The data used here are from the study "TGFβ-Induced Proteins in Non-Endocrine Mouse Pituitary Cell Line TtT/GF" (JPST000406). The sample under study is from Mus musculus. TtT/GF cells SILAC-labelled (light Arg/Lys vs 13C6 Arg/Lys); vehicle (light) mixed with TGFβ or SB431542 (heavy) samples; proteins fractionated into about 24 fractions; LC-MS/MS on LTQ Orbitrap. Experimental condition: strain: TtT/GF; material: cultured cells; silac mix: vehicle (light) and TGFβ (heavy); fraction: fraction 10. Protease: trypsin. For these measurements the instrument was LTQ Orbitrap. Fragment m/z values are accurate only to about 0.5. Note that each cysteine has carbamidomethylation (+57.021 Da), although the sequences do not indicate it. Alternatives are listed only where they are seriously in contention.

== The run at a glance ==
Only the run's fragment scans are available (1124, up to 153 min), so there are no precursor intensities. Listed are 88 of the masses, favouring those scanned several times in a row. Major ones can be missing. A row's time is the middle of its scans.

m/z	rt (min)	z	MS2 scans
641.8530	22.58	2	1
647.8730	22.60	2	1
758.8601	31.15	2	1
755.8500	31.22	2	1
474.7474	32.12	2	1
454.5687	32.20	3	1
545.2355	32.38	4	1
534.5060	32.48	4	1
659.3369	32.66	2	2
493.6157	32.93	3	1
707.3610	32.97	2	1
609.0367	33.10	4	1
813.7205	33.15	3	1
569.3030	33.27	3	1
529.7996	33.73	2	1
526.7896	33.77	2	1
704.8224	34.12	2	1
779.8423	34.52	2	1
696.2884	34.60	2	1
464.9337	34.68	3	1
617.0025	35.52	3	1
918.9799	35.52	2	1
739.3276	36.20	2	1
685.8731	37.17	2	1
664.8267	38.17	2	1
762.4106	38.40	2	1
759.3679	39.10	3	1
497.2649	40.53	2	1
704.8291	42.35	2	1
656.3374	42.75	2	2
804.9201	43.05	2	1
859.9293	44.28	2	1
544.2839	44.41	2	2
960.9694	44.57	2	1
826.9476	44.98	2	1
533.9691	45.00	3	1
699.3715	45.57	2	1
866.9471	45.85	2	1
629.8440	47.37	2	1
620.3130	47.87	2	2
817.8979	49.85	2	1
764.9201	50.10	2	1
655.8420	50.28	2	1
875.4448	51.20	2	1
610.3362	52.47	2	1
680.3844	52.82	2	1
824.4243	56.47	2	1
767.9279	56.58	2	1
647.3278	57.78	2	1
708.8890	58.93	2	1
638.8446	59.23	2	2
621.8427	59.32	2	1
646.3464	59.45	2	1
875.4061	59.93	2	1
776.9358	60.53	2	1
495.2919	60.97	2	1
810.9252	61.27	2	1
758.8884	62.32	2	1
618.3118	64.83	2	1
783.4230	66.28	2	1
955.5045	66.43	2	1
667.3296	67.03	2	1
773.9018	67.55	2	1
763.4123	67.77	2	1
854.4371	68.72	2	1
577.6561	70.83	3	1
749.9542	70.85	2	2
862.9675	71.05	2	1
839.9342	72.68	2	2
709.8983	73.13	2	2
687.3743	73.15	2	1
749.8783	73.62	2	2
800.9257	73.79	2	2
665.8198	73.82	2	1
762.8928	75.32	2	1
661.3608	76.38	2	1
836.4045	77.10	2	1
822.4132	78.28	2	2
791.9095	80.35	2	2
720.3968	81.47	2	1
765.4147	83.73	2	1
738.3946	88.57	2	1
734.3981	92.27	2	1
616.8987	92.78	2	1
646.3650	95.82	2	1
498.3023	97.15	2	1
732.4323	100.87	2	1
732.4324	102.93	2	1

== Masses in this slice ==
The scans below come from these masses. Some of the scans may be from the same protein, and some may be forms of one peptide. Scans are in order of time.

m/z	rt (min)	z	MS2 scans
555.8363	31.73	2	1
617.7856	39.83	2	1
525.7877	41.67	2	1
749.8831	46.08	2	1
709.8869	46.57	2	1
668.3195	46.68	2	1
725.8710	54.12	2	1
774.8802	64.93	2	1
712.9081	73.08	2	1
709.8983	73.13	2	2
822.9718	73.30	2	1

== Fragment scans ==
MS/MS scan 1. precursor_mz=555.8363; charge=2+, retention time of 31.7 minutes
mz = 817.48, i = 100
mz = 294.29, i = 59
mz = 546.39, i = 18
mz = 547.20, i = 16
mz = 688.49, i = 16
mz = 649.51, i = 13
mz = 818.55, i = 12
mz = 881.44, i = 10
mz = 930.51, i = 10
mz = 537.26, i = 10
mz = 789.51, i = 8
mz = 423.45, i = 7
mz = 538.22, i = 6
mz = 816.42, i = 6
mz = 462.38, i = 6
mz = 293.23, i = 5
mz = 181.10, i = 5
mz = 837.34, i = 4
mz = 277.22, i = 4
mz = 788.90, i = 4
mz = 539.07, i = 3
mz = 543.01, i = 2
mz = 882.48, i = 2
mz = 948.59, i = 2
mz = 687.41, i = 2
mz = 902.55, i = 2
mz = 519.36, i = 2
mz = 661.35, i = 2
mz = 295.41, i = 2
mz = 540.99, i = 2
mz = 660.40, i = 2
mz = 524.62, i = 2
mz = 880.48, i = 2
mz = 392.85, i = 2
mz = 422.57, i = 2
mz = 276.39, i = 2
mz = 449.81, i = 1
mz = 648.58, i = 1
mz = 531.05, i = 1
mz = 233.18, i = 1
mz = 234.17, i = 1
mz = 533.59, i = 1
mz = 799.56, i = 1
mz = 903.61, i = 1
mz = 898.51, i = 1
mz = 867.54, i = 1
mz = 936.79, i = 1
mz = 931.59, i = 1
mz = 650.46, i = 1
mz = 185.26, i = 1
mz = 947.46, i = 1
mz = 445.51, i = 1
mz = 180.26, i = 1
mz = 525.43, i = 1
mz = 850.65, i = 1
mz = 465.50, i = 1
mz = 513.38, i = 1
Matched peaks: y1+ = 181.10; y2-NH3+ = 277.22; y2+ = 294.29; y3+ = 423.45; b4+ = 462.38; y5+ = 649.51; y5+ 13C = 650.46; b6+ = 688.49; a7+ = 789.51; b7+ = 817.48; b7+ 13C = 818.55; y7-NH3+ = 881.44; y7-NH3+ 13C = 882.48; a8+ = 902.55; b8+ = 930.51; b8+ 13C = 931.59
Likeliest peptide: IVSR[Label:13C(6)]PEELR[Label:13C(6)] (confidence 0.99)
Protein: T-complex protein 1 subunit gamma (Cct3, P80318)

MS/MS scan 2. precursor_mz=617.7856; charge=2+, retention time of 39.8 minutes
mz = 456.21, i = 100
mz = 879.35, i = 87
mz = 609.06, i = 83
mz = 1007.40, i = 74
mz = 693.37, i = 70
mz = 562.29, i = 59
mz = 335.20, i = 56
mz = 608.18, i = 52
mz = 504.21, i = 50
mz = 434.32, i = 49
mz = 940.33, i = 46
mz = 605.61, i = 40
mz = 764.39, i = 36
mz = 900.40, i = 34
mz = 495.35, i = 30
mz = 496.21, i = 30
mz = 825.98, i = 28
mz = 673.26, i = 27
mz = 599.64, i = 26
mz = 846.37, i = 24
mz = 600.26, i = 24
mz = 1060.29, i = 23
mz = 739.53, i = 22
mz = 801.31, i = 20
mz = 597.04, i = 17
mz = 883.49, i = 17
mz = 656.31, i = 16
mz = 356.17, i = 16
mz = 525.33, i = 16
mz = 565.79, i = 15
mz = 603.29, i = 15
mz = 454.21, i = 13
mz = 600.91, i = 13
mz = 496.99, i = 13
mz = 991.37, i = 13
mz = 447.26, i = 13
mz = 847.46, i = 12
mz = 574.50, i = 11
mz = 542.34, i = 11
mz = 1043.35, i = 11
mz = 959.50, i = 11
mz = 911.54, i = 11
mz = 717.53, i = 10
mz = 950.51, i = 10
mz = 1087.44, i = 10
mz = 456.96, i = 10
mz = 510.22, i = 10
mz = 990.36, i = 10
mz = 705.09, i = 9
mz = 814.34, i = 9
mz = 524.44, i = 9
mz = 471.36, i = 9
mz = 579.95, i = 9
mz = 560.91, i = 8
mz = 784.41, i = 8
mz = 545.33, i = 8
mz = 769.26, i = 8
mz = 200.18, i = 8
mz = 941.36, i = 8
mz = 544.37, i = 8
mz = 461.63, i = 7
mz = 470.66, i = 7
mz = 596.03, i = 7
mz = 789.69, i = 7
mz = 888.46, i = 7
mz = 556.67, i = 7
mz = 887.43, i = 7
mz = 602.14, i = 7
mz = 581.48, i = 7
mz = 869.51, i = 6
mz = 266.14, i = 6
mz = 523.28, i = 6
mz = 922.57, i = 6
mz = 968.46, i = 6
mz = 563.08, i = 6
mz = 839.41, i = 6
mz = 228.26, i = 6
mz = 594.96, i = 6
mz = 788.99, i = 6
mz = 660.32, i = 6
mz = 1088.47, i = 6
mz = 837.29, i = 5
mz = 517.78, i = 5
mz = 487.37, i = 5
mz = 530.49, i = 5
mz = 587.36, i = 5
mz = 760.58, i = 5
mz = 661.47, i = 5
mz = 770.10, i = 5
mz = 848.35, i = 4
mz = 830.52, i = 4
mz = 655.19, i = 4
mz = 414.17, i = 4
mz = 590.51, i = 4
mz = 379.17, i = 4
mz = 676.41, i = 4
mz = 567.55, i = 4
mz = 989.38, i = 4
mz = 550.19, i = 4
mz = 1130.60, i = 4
Matched peaks: a2+ = 200.18; b2+ = 228.26; y2+ = 335.20; b3+ = 356.17; y3+ = 434.32; b4-NH3+ = 454.21; y8++ = 504.21; b5+ = 542.34; y9++ = 560.91; y4+ = 562.29; parent-H2O++ = 609.06; b6-H2O+ = 655.19; b6-NH3+ = 656.31; b6+ = 673.26; y5+ = 693.37; y6+ = 764.39; b7+ = 801.31; y7+ = 879.35; b8+ = 900.40; y8-H2O+ = 989.38; y8-NH3+ = 990.36; y8+ = 1007.40; b9-NH3+ = 1043.35; b9+ = 1060.29
Likeliest peptide: NLQDAMQVCR (confidence 0.99)
Protein: T-complex protein 1 subunit gamma (Cct3, P80318)

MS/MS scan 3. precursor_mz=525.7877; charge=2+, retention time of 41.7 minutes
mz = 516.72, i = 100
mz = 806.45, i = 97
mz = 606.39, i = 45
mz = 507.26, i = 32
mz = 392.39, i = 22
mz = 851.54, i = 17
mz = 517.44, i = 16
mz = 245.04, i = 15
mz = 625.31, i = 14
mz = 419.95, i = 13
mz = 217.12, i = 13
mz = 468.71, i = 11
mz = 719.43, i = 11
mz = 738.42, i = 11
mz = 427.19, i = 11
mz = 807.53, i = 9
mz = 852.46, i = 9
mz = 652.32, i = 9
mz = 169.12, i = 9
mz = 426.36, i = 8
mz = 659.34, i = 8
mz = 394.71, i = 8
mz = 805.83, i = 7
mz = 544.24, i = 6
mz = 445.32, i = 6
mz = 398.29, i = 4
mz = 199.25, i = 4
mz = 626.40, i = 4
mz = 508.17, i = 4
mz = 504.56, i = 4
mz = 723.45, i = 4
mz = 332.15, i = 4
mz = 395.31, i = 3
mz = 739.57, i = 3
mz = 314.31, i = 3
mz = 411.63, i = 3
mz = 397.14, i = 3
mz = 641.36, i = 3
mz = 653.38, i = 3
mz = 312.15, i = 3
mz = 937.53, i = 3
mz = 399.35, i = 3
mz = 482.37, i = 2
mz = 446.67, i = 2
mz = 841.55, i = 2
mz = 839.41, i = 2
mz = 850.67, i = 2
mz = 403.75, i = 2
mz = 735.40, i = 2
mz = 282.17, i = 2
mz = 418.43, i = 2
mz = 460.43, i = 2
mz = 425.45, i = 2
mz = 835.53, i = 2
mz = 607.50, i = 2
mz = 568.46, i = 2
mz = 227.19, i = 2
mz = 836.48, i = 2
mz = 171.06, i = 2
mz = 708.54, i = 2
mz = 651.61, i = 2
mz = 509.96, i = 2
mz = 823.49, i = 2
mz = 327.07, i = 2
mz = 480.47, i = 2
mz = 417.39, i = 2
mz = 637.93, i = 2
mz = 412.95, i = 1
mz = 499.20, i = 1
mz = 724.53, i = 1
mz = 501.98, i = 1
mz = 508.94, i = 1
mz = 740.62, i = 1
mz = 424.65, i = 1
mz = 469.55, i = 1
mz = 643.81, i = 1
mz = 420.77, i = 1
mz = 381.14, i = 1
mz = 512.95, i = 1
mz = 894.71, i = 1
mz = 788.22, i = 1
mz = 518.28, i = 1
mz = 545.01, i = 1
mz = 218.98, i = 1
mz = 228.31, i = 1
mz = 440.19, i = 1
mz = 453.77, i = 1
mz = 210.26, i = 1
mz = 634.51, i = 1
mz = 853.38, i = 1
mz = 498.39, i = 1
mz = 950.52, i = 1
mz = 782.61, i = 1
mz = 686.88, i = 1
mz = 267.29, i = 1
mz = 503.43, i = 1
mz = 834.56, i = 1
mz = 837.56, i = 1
Matched peaks: a2+ = 217.12; b2+ = 245.04; b3+ = 332.15; y3+ = 392.39; y7++ = 403.75; b4-H2O+ = 427.19; b4+ = 445.32; y4+ = 507.26; y4+ 13C = 508.17; parent-H2O++ = 516.72; b5+ = 544.24; y5+ = 606.39; y5+ 13C = 607.50; b6-H2O+ = 641.36; b6+ = 659.34; y6+ = 719.43; b7-H2O+ = 738.42; b7-H2O+ 13C = 739.57; y7+ = 806.45; y7+ 13C = 807.53; y8+ = 937.53
Likeliest peptide: IMSIVDPNR[Label:13C(6)] (confidence 0.99)
Protein: Alpha-actinin-1 (Actn1, Q7TPR4)

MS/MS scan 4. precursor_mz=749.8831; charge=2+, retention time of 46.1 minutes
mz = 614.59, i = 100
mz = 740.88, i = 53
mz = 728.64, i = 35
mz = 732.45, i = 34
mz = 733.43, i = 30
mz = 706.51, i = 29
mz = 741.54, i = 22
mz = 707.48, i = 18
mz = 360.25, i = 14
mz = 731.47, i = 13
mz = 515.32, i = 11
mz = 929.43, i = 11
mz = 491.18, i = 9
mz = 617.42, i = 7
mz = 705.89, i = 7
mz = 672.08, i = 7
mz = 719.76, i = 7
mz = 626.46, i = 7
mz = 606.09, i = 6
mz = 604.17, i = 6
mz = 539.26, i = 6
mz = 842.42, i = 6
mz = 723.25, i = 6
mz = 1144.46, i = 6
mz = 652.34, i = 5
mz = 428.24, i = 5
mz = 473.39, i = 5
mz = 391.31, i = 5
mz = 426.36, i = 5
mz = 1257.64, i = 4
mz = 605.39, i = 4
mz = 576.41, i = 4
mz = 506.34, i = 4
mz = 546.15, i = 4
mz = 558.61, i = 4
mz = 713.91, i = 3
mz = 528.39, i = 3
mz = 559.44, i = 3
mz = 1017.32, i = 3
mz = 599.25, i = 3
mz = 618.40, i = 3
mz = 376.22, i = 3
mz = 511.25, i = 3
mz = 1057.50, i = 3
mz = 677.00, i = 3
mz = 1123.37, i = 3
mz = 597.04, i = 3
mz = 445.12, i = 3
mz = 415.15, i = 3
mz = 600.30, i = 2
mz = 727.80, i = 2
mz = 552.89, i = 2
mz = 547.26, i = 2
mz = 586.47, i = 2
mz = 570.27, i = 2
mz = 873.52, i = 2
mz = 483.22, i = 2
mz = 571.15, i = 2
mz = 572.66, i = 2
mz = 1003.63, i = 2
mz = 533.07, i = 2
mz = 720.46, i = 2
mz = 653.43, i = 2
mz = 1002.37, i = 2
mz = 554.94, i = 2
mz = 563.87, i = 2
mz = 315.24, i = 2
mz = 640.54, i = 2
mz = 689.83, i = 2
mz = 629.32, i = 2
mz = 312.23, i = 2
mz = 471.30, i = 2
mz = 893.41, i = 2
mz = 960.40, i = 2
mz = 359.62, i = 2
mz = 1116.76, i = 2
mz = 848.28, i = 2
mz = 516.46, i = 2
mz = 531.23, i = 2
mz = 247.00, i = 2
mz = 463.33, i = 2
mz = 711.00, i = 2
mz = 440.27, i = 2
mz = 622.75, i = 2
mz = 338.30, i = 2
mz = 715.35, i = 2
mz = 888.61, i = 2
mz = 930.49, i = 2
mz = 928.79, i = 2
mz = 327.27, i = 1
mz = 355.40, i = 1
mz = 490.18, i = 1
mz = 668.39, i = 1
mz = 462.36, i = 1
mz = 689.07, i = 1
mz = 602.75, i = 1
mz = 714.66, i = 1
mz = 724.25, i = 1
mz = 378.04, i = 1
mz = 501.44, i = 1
Matched peaks: y3+ = 426.36; y4+ = 539.26; b5+ = 570.27; y5+ = 626.46; y6-H2O+ = 723.25; y6-H2O+ 13C = 724.25; parent-H2O++ = 740.88; y7+ = 842.42; b8+ = 873.52; y8+ = 929.43; y8+ 13C = 930.49; y9+ = 1057.50; y10+ = 1144.46; y11+ = 1257.64
Likeliest peptide: QILSQSTDSLNMR[Label:13C(6)] (confidence 0.99)
Protein: Rho guanine nucleotide exchange factor 2 (Arhgef2, Q60875)

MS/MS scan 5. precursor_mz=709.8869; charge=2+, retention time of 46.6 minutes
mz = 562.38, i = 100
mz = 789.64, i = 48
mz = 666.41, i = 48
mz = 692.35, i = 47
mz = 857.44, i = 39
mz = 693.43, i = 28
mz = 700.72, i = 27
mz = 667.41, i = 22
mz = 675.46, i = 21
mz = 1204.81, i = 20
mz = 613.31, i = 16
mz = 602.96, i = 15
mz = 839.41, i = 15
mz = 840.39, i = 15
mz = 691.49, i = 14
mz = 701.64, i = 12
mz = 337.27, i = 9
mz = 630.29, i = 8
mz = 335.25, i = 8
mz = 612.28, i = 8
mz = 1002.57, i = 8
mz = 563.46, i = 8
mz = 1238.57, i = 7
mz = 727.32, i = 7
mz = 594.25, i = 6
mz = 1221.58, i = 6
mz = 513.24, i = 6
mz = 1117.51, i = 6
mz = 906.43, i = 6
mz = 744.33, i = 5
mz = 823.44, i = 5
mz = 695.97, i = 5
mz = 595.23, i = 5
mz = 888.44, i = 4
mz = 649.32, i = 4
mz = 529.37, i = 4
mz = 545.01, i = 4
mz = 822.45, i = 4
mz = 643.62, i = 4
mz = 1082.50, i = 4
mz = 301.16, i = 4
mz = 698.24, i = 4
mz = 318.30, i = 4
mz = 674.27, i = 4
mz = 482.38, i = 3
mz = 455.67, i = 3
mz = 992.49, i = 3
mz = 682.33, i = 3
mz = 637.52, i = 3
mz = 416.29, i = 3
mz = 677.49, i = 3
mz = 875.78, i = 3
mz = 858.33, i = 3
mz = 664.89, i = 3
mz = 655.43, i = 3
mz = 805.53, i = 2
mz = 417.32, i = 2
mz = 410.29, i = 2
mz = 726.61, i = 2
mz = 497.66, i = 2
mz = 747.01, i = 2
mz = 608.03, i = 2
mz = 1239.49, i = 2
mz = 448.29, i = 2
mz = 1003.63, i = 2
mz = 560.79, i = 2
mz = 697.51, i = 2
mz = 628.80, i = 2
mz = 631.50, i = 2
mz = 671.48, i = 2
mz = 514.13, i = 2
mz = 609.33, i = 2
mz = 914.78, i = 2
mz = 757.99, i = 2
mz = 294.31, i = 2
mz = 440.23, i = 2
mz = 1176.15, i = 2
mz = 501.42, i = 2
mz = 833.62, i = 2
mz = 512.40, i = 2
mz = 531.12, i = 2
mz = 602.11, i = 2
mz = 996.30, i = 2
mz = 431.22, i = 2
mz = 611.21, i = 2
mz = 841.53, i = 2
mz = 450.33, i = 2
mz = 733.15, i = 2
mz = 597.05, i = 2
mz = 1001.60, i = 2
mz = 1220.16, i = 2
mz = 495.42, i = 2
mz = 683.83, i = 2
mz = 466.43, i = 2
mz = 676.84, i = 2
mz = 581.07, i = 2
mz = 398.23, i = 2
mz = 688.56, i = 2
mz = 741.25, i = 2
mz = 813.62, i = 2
Matched peaks: y3+ = 337.27; y4-NH3+ = 448.29; b5-H2O+ = 513.24; b5-H2O+ 13C = 514.13; y5+ = 562.38; y5+ 13C = 563.46; y11++ = 602.96; b6-H2O+ = 612.28; b6-NH3+ = 613.31; b6+ = 630.29; y6+ = 675.46; parent-H2O++ = 700.72; b7-NH3+ = 727.32; b7+ = 744.33; y7+ = 789.64; b8-H2O+ = 839.41; b8-NH3+ = 840.39; b8-NH3+ 13C = 841.53; b8+ = 857.44; b8+ 13C = 858.33; y9+ = 1002.57; y9+ 13C = 1003.63; b10+ = 1082.50; y11+ = 1204.81; b12-NH3+ = 1221.58; b12+ = 1238.57; b12+ 13C = 1239.49
Likeliest peptide: TLSDNVNLPQGVR[Label:13C(6)] (confidence 0.99)
Protein: Serine/threonine-protein kinase DCLK1 (Dclk1, Q9JLM8)

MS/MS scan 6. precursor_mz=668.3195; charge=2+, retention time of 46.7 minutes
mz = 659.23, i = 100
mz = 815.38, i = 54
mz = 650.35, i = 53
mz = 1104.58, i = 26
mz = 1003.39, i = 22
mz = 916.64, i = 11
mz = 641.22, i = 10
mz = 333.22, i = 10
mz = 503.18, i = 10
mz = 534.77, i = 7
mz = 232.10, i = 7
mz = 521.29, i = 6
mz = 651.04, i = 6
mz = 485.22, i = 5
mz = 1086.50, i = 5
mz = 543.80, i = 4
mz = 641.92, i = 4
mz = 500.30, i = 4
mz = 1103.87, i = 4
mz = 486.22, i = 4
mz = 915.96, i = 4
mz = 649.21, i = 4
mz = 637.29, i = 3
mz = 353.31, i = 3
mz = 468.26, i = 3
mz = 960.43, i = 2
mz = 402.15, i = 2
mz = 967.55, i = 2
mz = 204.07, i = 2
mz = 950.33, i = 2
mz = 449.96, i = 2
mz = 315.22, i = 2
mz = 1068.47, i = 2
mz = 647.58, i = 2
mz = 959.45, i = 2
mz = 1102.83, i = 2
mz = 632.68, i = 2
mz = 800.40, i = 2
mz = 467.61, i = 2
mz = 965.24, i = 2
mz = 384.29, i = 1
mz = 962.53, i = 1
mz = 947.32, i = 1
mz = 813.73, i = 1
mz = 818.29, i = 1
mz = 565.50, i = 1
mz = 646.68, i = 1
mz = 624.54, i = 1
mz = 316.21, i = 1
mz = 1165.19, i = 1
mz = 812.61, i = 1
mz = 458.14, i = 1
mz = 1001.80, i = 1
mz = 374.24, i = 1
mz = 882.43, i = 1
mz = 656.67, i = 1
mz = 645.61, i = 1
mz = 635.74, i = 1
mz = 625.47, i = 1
Matched peaks: a2+ = 204.07; b2+ = 232.10; b3+ = 333.22; y3+ = 353.31; b4-H2O+ = 402.15; y4+ = 500.30; b5-H2O+ = 503.18; b5+ = 521.29; y10-H2O++ = 543.80; parent-H2O++ = 659.23; y7+ = 815.38; y8+ = 916.64; y9+ = 1003.39; y10-H2O+ = 1086.50; y10+ = 1104.58
Likeliest peptide: CATSTPAFFAEK[Label:13C(6)] (confidence 0.99)
Protein: Annexin A1 (Anxa1, P10107)

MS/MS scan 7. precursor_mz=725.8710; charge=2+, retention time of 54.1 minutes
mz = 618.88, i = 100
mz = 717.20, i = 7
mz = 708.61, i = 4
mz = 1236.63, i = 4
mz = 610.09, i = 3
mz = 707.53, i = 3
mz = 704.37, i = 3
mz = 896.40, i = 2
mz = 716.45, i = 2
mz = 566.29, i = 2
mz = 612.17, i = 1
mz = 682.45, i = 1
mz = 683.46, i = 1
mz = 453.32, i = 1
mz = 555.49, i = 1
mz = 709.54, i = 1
Matched peaks: y4+ = 453.32; y5+ = 566.29; y11-H2O++ = 610.09; y11++ = 618.88; y8+ = 896.40; y11+ = 1236.63
Likeliest peptide: TLPGWNTDISNAR[Label:13C(6)] (confidence 0.90)
Protein: Adenylosuccinate synthetase isozyme 2 (Adss2, P46664)

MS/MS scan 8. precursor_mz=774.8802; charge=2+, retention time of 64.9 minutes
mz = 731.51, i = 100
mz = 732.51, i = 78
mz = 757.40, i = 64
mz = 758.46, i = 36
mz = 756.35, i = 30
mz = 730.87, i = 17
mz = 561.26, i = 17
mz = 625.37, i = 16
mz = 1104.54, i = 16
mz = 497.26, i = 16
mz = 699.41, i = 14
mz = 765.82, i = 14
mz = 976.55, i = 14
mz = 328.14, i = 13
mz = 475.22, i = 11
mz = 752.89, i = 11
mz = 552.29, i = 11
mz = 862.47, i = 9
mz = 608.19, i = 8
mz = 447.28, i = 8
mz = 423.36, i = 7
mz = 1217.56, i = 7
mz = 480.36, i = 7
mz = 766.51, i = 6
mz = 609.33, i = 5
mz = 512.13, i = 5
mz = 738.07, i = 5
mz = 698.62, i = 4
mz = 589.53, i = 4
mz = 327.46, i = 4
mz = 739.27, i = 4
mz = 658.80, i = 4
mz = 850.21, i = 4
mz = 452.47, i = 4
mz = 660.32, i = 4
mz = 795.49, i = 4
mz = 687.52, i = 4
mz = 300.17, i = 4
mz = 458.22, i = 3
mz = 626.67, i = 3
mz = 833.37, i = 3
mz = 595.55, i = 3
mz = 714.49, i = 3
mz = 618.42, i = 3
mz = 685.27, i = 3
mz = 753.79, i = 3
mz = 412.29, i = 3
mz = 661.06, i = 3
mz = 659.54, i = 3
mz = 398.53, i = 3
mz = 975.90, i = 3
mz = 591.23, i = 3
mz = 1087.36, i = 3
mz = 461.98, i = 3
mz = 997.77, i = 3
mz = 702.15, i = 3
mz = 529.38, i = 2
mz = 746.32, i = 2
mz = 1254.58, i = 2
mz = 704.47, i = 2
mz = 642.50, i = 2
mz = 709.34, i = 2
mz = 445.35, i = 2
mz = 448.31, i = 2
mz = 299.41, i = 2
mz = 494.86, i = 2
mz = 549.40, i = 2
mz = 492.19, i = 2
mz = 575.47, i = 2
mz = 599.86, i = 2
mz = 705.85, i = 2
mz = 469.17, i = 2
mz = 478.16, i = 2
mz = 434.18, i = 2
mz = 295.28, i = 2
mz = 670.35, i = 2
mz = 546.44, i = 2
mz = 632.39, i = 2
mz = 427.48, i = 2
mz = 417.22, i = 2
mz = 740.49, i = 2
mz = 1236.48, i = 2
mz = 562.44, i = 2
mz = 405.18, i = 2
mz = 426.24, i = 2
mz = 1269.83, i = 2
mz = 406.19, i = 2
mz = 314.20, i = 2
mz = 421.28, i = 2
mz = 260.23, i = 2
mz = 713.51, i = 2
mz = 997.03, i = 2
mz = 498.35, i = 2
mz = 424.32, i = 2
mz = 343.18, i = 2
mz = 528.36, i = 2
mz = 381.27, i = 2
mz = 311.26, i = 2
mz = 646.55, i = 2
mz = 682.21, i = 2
Matched peaks: y2+ = 295.28; b3-H2O+ = 314.20; a4+ = 417.22; y3+ = 423.36; y3+ 13C = 424.32; b4+ = 445.35; y4+ = 552.29; b6-NH3+ = 670.35; b6+ = 687.52; y5+ = 699.41; parent-H2O++ = 765.82; b7-NH3+ = 833.37; y6+ = 862.47; y7+ = 976.55; y8+ = 1104.54; y9+ = 1217.56; b10+ = 1254.58
Likeliest peptide: MTVLQNYFEQNR[Label:13C(6)] (confidence 0.99)
Protein: V-type proton ATPase subunit G 1 (Atp6v1g1, Q9CR51)

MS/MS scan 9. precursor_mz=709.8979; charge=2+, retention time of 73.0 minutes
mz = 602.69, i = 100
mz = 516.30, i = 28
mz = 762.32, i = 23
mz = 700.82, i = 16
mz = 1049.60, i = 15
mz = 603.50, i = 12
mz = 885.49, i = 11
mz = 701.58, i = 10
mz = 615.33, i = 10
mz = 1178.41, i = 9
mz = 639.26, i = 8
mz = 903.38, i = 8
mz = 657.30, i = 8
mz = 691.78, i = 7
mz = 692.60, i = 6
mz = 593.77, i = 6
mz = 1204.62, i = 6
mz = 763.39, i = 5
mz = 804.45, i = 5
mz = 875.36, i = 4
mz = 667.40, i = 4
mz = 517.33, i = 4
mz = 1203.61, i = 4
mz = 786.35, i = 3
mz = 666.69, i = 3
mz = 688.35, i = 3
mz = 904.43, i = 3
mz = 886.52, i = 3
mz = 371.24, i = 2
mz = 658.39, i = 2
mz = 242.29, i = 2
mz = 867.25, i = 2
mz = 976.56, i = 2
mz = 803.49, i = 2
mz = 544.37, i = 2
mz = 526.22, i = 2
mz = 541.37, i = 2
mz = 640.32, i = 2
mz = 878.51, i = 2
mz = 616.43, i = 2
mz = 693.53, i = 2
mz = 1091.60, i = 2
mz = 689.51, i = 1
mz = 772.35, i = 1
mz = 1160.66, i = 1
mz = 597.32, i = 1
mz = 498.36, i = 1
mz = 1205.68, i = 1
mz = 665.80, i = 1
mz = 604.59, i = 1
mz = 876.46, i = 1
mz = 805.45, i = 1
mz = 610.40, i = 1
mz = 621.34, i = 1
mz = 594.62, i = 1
Matched peaks: y5+ or a5+ = 516.30; y11-H2O++ = 593.77; y11++ = 602.69; y6+ = 615.33; y6+ 13C = 616.43; b6-H2O+ = 639.26; b6-H2O+ 13C = 640.32; b6+ = 657.30; b6+ 13C = 658.39; parent-H2O++ = 700.82; y7+ = 762.32; y7+ 13C = 763.39; b7-H2O+ = 786.35; b7+ = 804.45; b7+ 13C = 805.45; y8+ = 875.36; y8+ 13C = 876.46; b8-H2O+ = 885.49; b8-H2O+ 13C = 886.52; b8+ = 903.38; b8+ 13C = 904.43; y11+ = 1204.62; y11+ 13C = 1205.68
Likeliest peptide: LTLDTIFVPNTGK (confidence 0.99)
Protein: Non-selective voltage-gated ion channel VDAC3 (Vdac3, Q60931)

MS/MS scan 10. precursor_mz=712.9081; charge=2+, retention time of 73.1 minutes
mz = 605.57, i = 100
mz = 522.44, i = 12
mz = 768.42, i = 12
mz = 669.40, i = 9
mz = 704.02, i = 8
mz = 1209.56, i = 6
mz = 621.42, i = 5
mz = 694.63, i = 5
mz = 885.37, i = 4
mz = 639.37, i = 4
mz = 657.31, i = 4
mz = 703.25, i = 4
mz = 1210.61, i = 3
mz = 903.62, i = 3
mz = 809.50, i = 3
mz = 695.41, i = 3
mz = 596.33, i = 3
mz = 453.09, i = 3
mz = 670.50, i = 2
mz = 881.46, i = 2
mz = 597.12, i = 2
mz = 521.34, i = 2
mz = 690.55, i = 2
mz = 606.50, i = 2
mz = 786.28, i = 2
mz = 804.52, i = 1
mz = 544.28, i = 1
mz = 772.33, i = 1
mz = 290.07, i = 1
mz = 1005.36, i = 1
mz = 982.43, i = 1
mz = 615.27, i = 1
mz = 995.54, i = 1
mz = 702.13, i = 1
Relative to scan 9, the neutral mass is about 6.02 Da heavier. Recurring here: scan 9's b6+, b7+ and b8+. Moved by the same mass, divided by the ion's charge: scan 9's y6+ to 621.42, y7+ to 768.42, y8+ to 881.46, y11++ to 605.57.
Matched peaks: y5+ = 522.44; y11++ = 605.57; y6+ = 621.42; b6-H2O+ = 639.37; b6+ = 657.31; parent-H2O++ = 704.02; y7+ = 768.42; b7+ = 804.52; y8+ = 881.46; b8-H2O+ = 885.37; b8+ = 903.62
Likeliest peptide: LTLDTIFVPNTGK[Label:13C(6)] (confidence 0.99)
Protein: Non-selective voltage-gated ion channel VDAC3 (Vdac3, Q60931)

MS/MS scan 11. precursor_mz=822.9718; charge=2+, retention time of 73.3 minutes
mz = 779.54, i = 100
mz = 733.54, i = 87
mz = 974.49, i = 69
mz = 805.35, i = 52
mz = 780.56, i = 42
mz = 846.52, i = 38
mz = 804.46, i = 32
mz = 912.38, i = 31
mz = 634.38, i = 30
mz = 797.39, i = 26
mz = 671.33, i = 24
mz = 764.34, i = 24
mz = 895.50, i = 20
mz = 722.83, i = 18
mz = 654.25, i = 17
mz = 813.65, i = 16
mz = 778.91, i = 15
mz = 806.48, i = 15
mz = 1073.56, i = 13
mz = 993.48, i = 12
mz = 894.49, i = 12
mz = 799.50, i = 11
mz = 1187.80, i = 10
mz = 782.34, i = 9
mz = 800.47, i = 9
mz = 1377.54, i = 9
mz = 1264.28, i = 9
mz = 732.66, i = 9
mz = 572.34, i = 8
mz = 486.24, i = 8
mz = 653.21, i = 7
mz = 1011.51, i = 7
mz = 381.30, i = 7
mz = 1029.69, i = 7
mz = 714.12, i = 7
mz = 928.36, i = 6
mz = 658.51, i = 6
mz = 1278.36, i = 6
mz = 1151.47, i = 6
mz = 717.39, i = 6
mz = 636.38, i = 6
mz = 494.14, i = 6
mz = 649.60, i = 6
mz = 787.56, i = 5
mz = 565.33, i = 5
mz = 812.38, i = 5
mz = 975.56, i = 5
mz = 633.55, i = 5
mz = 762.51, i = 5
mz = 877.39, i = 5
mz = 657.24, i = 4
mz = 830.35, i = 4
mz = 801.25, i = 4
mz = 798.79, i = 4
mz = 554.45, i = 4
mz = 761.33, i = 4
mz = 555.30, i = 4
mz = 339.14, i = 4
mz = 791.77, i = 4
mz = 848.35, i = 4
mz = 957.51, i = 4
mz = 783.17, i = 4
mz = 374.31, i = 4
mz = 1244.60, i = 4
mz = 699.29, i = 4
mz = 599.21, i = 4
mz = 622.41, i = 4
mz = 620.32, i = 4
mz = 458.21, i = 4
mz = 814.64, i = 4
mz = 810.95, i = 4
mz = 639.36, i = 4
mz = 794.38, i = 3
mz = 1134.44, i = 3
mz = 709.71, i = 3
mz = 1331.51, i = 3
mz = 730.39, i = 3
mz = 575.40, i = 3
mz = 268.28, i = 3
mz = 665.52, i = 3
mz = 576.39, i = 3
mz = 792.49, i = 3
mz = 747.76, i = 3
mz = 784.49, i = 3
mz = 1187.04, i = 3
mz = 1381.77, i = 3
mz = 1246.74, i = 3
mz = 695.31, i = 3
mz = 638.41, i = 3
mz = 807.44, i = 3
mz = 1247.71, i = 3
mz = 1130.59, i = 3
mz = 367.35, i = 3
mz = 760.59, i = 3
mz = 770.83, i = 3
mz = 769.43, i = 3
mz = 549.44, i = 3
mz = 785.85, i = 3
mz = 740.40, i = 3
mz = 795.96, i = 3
Matched peaks: y2+ = 268.28; y3+ = 381.30; b4+ = 458.21; y5+ = 565.33; b5+ = 572.34; y6+ = 636.38; b6-NH3+ = 654.25; b6+ = 671.33; y13++ = 722.83; y7+ = 733.54; y14++ = 779.54; b7-NH3+ = 782.34; b7-NH3+ 13C = 783.17; b7+ = 799.50; y8+ = 846.52; b8-H2O+ = 894.49; b8-NH3+ = 895.50; b8+ = 912.38; y9+ = 974.49; y9+ 13C = 975.56; y10+ = 1073.56; b11+ = 1151.47; y11+ = 1187.80; b12-H2O+ = 1246.74; b13+ = 1377.54
Likeliest peptide: SLEQNVQLPAALLSR[Label:13C(6)] (confidence 0.99)
Protein: DNA replication licensing factor MCM7 (Mcm7, Q61881)

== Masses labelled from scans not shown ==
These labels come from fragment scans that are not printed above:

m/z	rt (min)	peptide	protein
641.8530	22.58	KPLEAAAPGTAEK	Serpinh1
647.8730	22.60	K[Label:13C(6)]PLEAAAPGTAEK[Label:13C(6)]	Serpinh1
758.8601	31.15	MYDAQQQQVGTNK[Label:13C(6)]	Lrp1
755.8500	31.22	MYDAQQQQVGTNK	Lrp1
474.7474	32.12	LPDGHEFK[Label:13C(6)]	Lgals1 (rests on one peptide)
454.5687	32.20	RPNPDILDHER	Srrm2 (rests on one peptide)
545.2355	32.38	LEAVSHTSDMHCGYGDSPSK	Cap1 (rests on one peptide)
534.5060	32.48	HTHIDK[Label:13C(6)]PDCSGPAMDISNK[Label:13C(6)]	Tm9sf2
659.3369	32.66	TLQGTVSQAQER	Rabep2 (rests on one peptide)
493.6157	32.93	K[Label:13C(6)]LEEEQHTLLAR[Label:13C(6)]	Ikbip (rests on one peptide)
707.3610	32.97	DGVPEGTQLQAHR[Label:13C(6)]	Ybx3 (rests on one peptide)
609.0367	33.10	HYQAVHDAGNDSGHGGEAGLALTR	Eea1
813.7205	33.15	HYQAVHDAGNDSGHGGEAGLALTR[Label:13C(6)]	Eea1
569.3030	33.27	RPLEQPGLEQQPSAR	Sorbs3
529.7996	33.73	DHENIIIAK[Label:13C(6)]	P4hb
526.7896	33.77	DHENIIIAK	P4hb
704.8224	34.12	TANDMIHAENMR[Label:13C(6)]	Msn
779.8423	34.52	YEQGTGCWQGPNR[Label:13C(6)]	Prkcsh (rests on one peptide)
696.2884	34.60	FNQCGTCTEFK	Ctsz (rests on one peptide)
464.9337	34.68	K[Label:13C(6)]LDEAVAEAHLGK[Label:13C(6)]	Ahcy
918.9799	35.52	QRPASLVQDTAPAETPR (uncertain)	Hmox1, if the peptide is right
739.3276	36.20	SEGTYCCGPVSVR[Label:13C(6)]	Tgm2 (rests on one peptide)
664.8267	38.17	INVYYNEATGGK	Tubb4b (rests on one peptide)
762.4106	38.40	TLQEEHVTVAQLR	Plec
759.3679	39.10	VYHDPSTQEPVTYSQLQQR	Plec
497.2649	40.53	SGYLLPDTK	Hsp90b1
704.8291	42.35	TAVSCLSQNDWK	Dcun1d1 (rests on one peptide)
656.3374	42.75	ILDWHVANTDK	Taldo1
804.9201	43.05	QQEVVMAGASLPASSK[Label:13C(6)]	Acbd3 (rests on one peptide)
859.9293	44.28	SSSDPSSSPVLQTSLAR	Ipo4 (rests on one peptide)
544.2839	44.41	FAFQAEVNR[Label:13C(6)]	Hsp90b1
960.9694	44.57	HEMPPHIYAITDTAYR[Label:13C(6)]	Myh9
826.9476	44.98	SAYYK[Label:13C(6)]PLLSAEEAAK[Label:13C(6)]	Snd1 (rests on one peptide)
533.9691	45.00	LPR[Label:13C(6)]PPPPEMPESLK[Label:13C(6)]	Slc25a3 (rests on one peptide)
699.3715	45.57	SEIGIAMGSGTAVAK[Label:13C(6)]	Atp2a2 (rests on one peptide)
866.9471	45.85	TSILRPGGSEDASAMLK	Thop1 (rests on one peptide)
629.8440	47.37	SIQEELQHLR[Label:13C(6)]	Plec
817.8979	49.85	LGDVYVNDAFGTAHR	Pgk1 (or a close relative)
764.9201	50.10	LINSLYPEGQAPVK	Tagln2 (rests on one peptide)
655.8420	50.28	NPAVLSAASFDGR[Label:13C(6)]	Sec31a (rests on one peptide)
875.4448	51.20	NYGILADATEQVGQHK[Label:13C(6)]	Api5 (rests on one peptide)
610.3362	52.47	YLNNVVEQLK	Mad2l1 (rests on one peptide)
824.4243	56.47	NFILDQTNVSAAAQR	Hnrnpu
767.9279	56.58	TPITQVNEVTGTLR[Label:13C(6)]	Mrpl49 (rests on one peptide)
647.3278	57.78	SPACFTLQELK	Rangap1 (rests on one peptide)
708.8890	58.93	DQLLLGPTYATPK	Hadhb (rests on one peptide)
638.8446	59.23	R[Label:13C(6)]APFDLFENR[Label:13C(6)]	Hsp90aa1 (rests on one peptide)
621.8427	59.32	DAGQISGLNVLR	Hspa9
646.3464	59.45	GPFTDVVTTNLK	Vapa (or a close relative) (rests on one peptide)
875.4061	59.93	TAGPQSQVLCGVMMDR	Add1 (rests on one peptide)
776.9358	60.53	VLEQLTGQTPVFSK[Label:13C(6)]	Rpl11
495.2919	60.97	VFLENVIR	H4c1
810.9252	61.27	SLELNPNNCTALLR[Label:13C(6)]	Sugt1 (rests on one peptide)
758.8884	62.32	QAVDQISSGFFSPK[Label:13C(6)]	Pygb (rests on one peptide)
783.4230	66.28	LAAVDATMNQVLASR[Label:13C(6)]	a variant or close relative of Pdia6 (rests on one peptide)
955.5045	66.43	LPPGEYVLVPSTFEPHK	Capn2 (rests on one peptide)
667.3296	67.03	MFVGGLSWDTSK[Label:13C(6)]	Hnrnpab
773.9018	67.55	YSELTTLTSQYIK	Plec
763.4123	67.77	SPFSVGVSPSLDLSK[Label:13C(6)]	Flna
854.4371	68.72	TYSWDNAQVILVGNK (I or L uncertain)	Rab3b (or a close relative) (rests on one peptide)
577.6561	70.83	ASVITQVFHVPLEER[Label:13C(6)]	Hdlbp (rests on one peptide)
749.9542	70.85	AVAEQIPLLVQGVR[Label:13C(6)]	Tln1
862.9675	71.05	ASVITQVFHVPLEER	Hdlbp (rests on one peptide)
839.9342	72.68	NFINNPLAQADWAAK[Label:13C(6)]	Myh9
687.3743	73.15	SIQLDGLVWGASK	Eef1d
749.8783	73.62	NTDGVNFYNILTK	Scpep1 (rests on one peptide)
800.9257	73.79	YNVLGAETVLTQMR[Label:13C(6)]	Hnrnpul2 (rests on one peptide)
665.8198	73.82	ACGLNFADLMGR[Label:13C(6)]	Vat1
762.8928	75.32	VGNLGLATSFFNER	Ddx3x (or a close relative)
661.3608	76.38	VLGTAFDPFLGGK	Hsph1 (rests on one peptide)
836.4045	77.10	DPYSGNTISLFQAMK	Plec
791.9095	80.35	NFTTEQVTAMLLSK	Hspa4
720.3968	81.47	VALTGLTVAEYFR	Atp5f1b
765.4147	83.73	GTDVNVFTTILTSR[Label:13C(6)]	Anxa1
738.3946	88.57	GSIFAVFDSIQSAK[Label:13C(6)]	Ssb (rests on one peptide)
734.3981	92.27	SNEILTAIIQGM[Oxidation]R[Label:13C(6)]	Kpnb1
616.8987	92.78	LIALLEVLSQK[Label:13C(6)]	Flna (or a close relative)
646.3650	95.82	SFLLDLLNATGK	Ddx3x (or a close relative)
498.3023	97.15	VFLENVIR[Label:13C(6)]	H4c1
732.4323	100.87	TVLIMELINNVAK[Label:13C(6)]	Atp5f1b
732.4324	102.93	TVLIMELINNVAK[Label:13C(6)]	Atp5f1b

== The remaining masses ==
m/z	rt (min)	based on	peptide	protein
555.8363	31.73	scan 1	IVSR[Label:13C(6)]PEELR[Label:13C(6)]	Cct3
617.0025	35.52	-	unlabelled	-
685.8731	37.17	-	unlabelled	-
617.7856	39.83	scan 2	NLQDAMQVCR	Cct3
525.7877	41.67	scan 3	IMSIVDPNR[Label:13C(6)]	Actn1
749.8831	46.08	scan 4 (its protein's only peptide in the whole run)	QILSQSTDSLNMR[Label:13C(6)]	Arhgef2 (rests on one peptide)
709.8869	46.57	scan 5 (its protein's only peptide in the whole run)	TLSDNVNLPQGVR[Label:13C(6)]	Dclk1 (rests on one peptide)
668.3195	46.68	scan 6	CATSTPAFFAEK[Label:13C(6)]	Anxa1
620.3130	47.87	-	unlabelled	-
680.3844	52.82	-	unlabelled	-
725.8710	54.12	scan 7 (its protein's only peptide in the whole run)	TLPGWNTDISNAR[Label:13C(6)]	Adss2 (rests on one peptide)
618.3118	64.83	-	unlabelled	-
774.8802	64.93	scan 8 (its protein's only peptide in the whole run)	MTVLQNYFEQNR[Label:13C(6)]	Atp6v1g1 (rests on one peptide)
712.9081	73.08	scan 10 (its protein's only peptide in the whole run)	LTLDTIFVPNTGK[Label:13C(6)]	Vdac3 (rests on one peptide)
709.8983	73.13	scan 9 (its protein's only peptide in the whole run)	LTLDTIFVPNTGK	Vdac3 (rests on one peptide)
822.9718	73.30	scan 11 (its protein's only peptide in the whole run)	SLEQNVQLPAALLSR[Label:13C(6)]	Mcm7 (rests on one peptide)
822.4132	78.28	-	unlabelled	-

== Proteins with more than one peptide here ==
- Scans 1 and 2: 2 peptides of T-complex protein 1 subunit gamma (Cct3, P80318). These scans cover residues 331-339 and 390-399 of its 545 residues.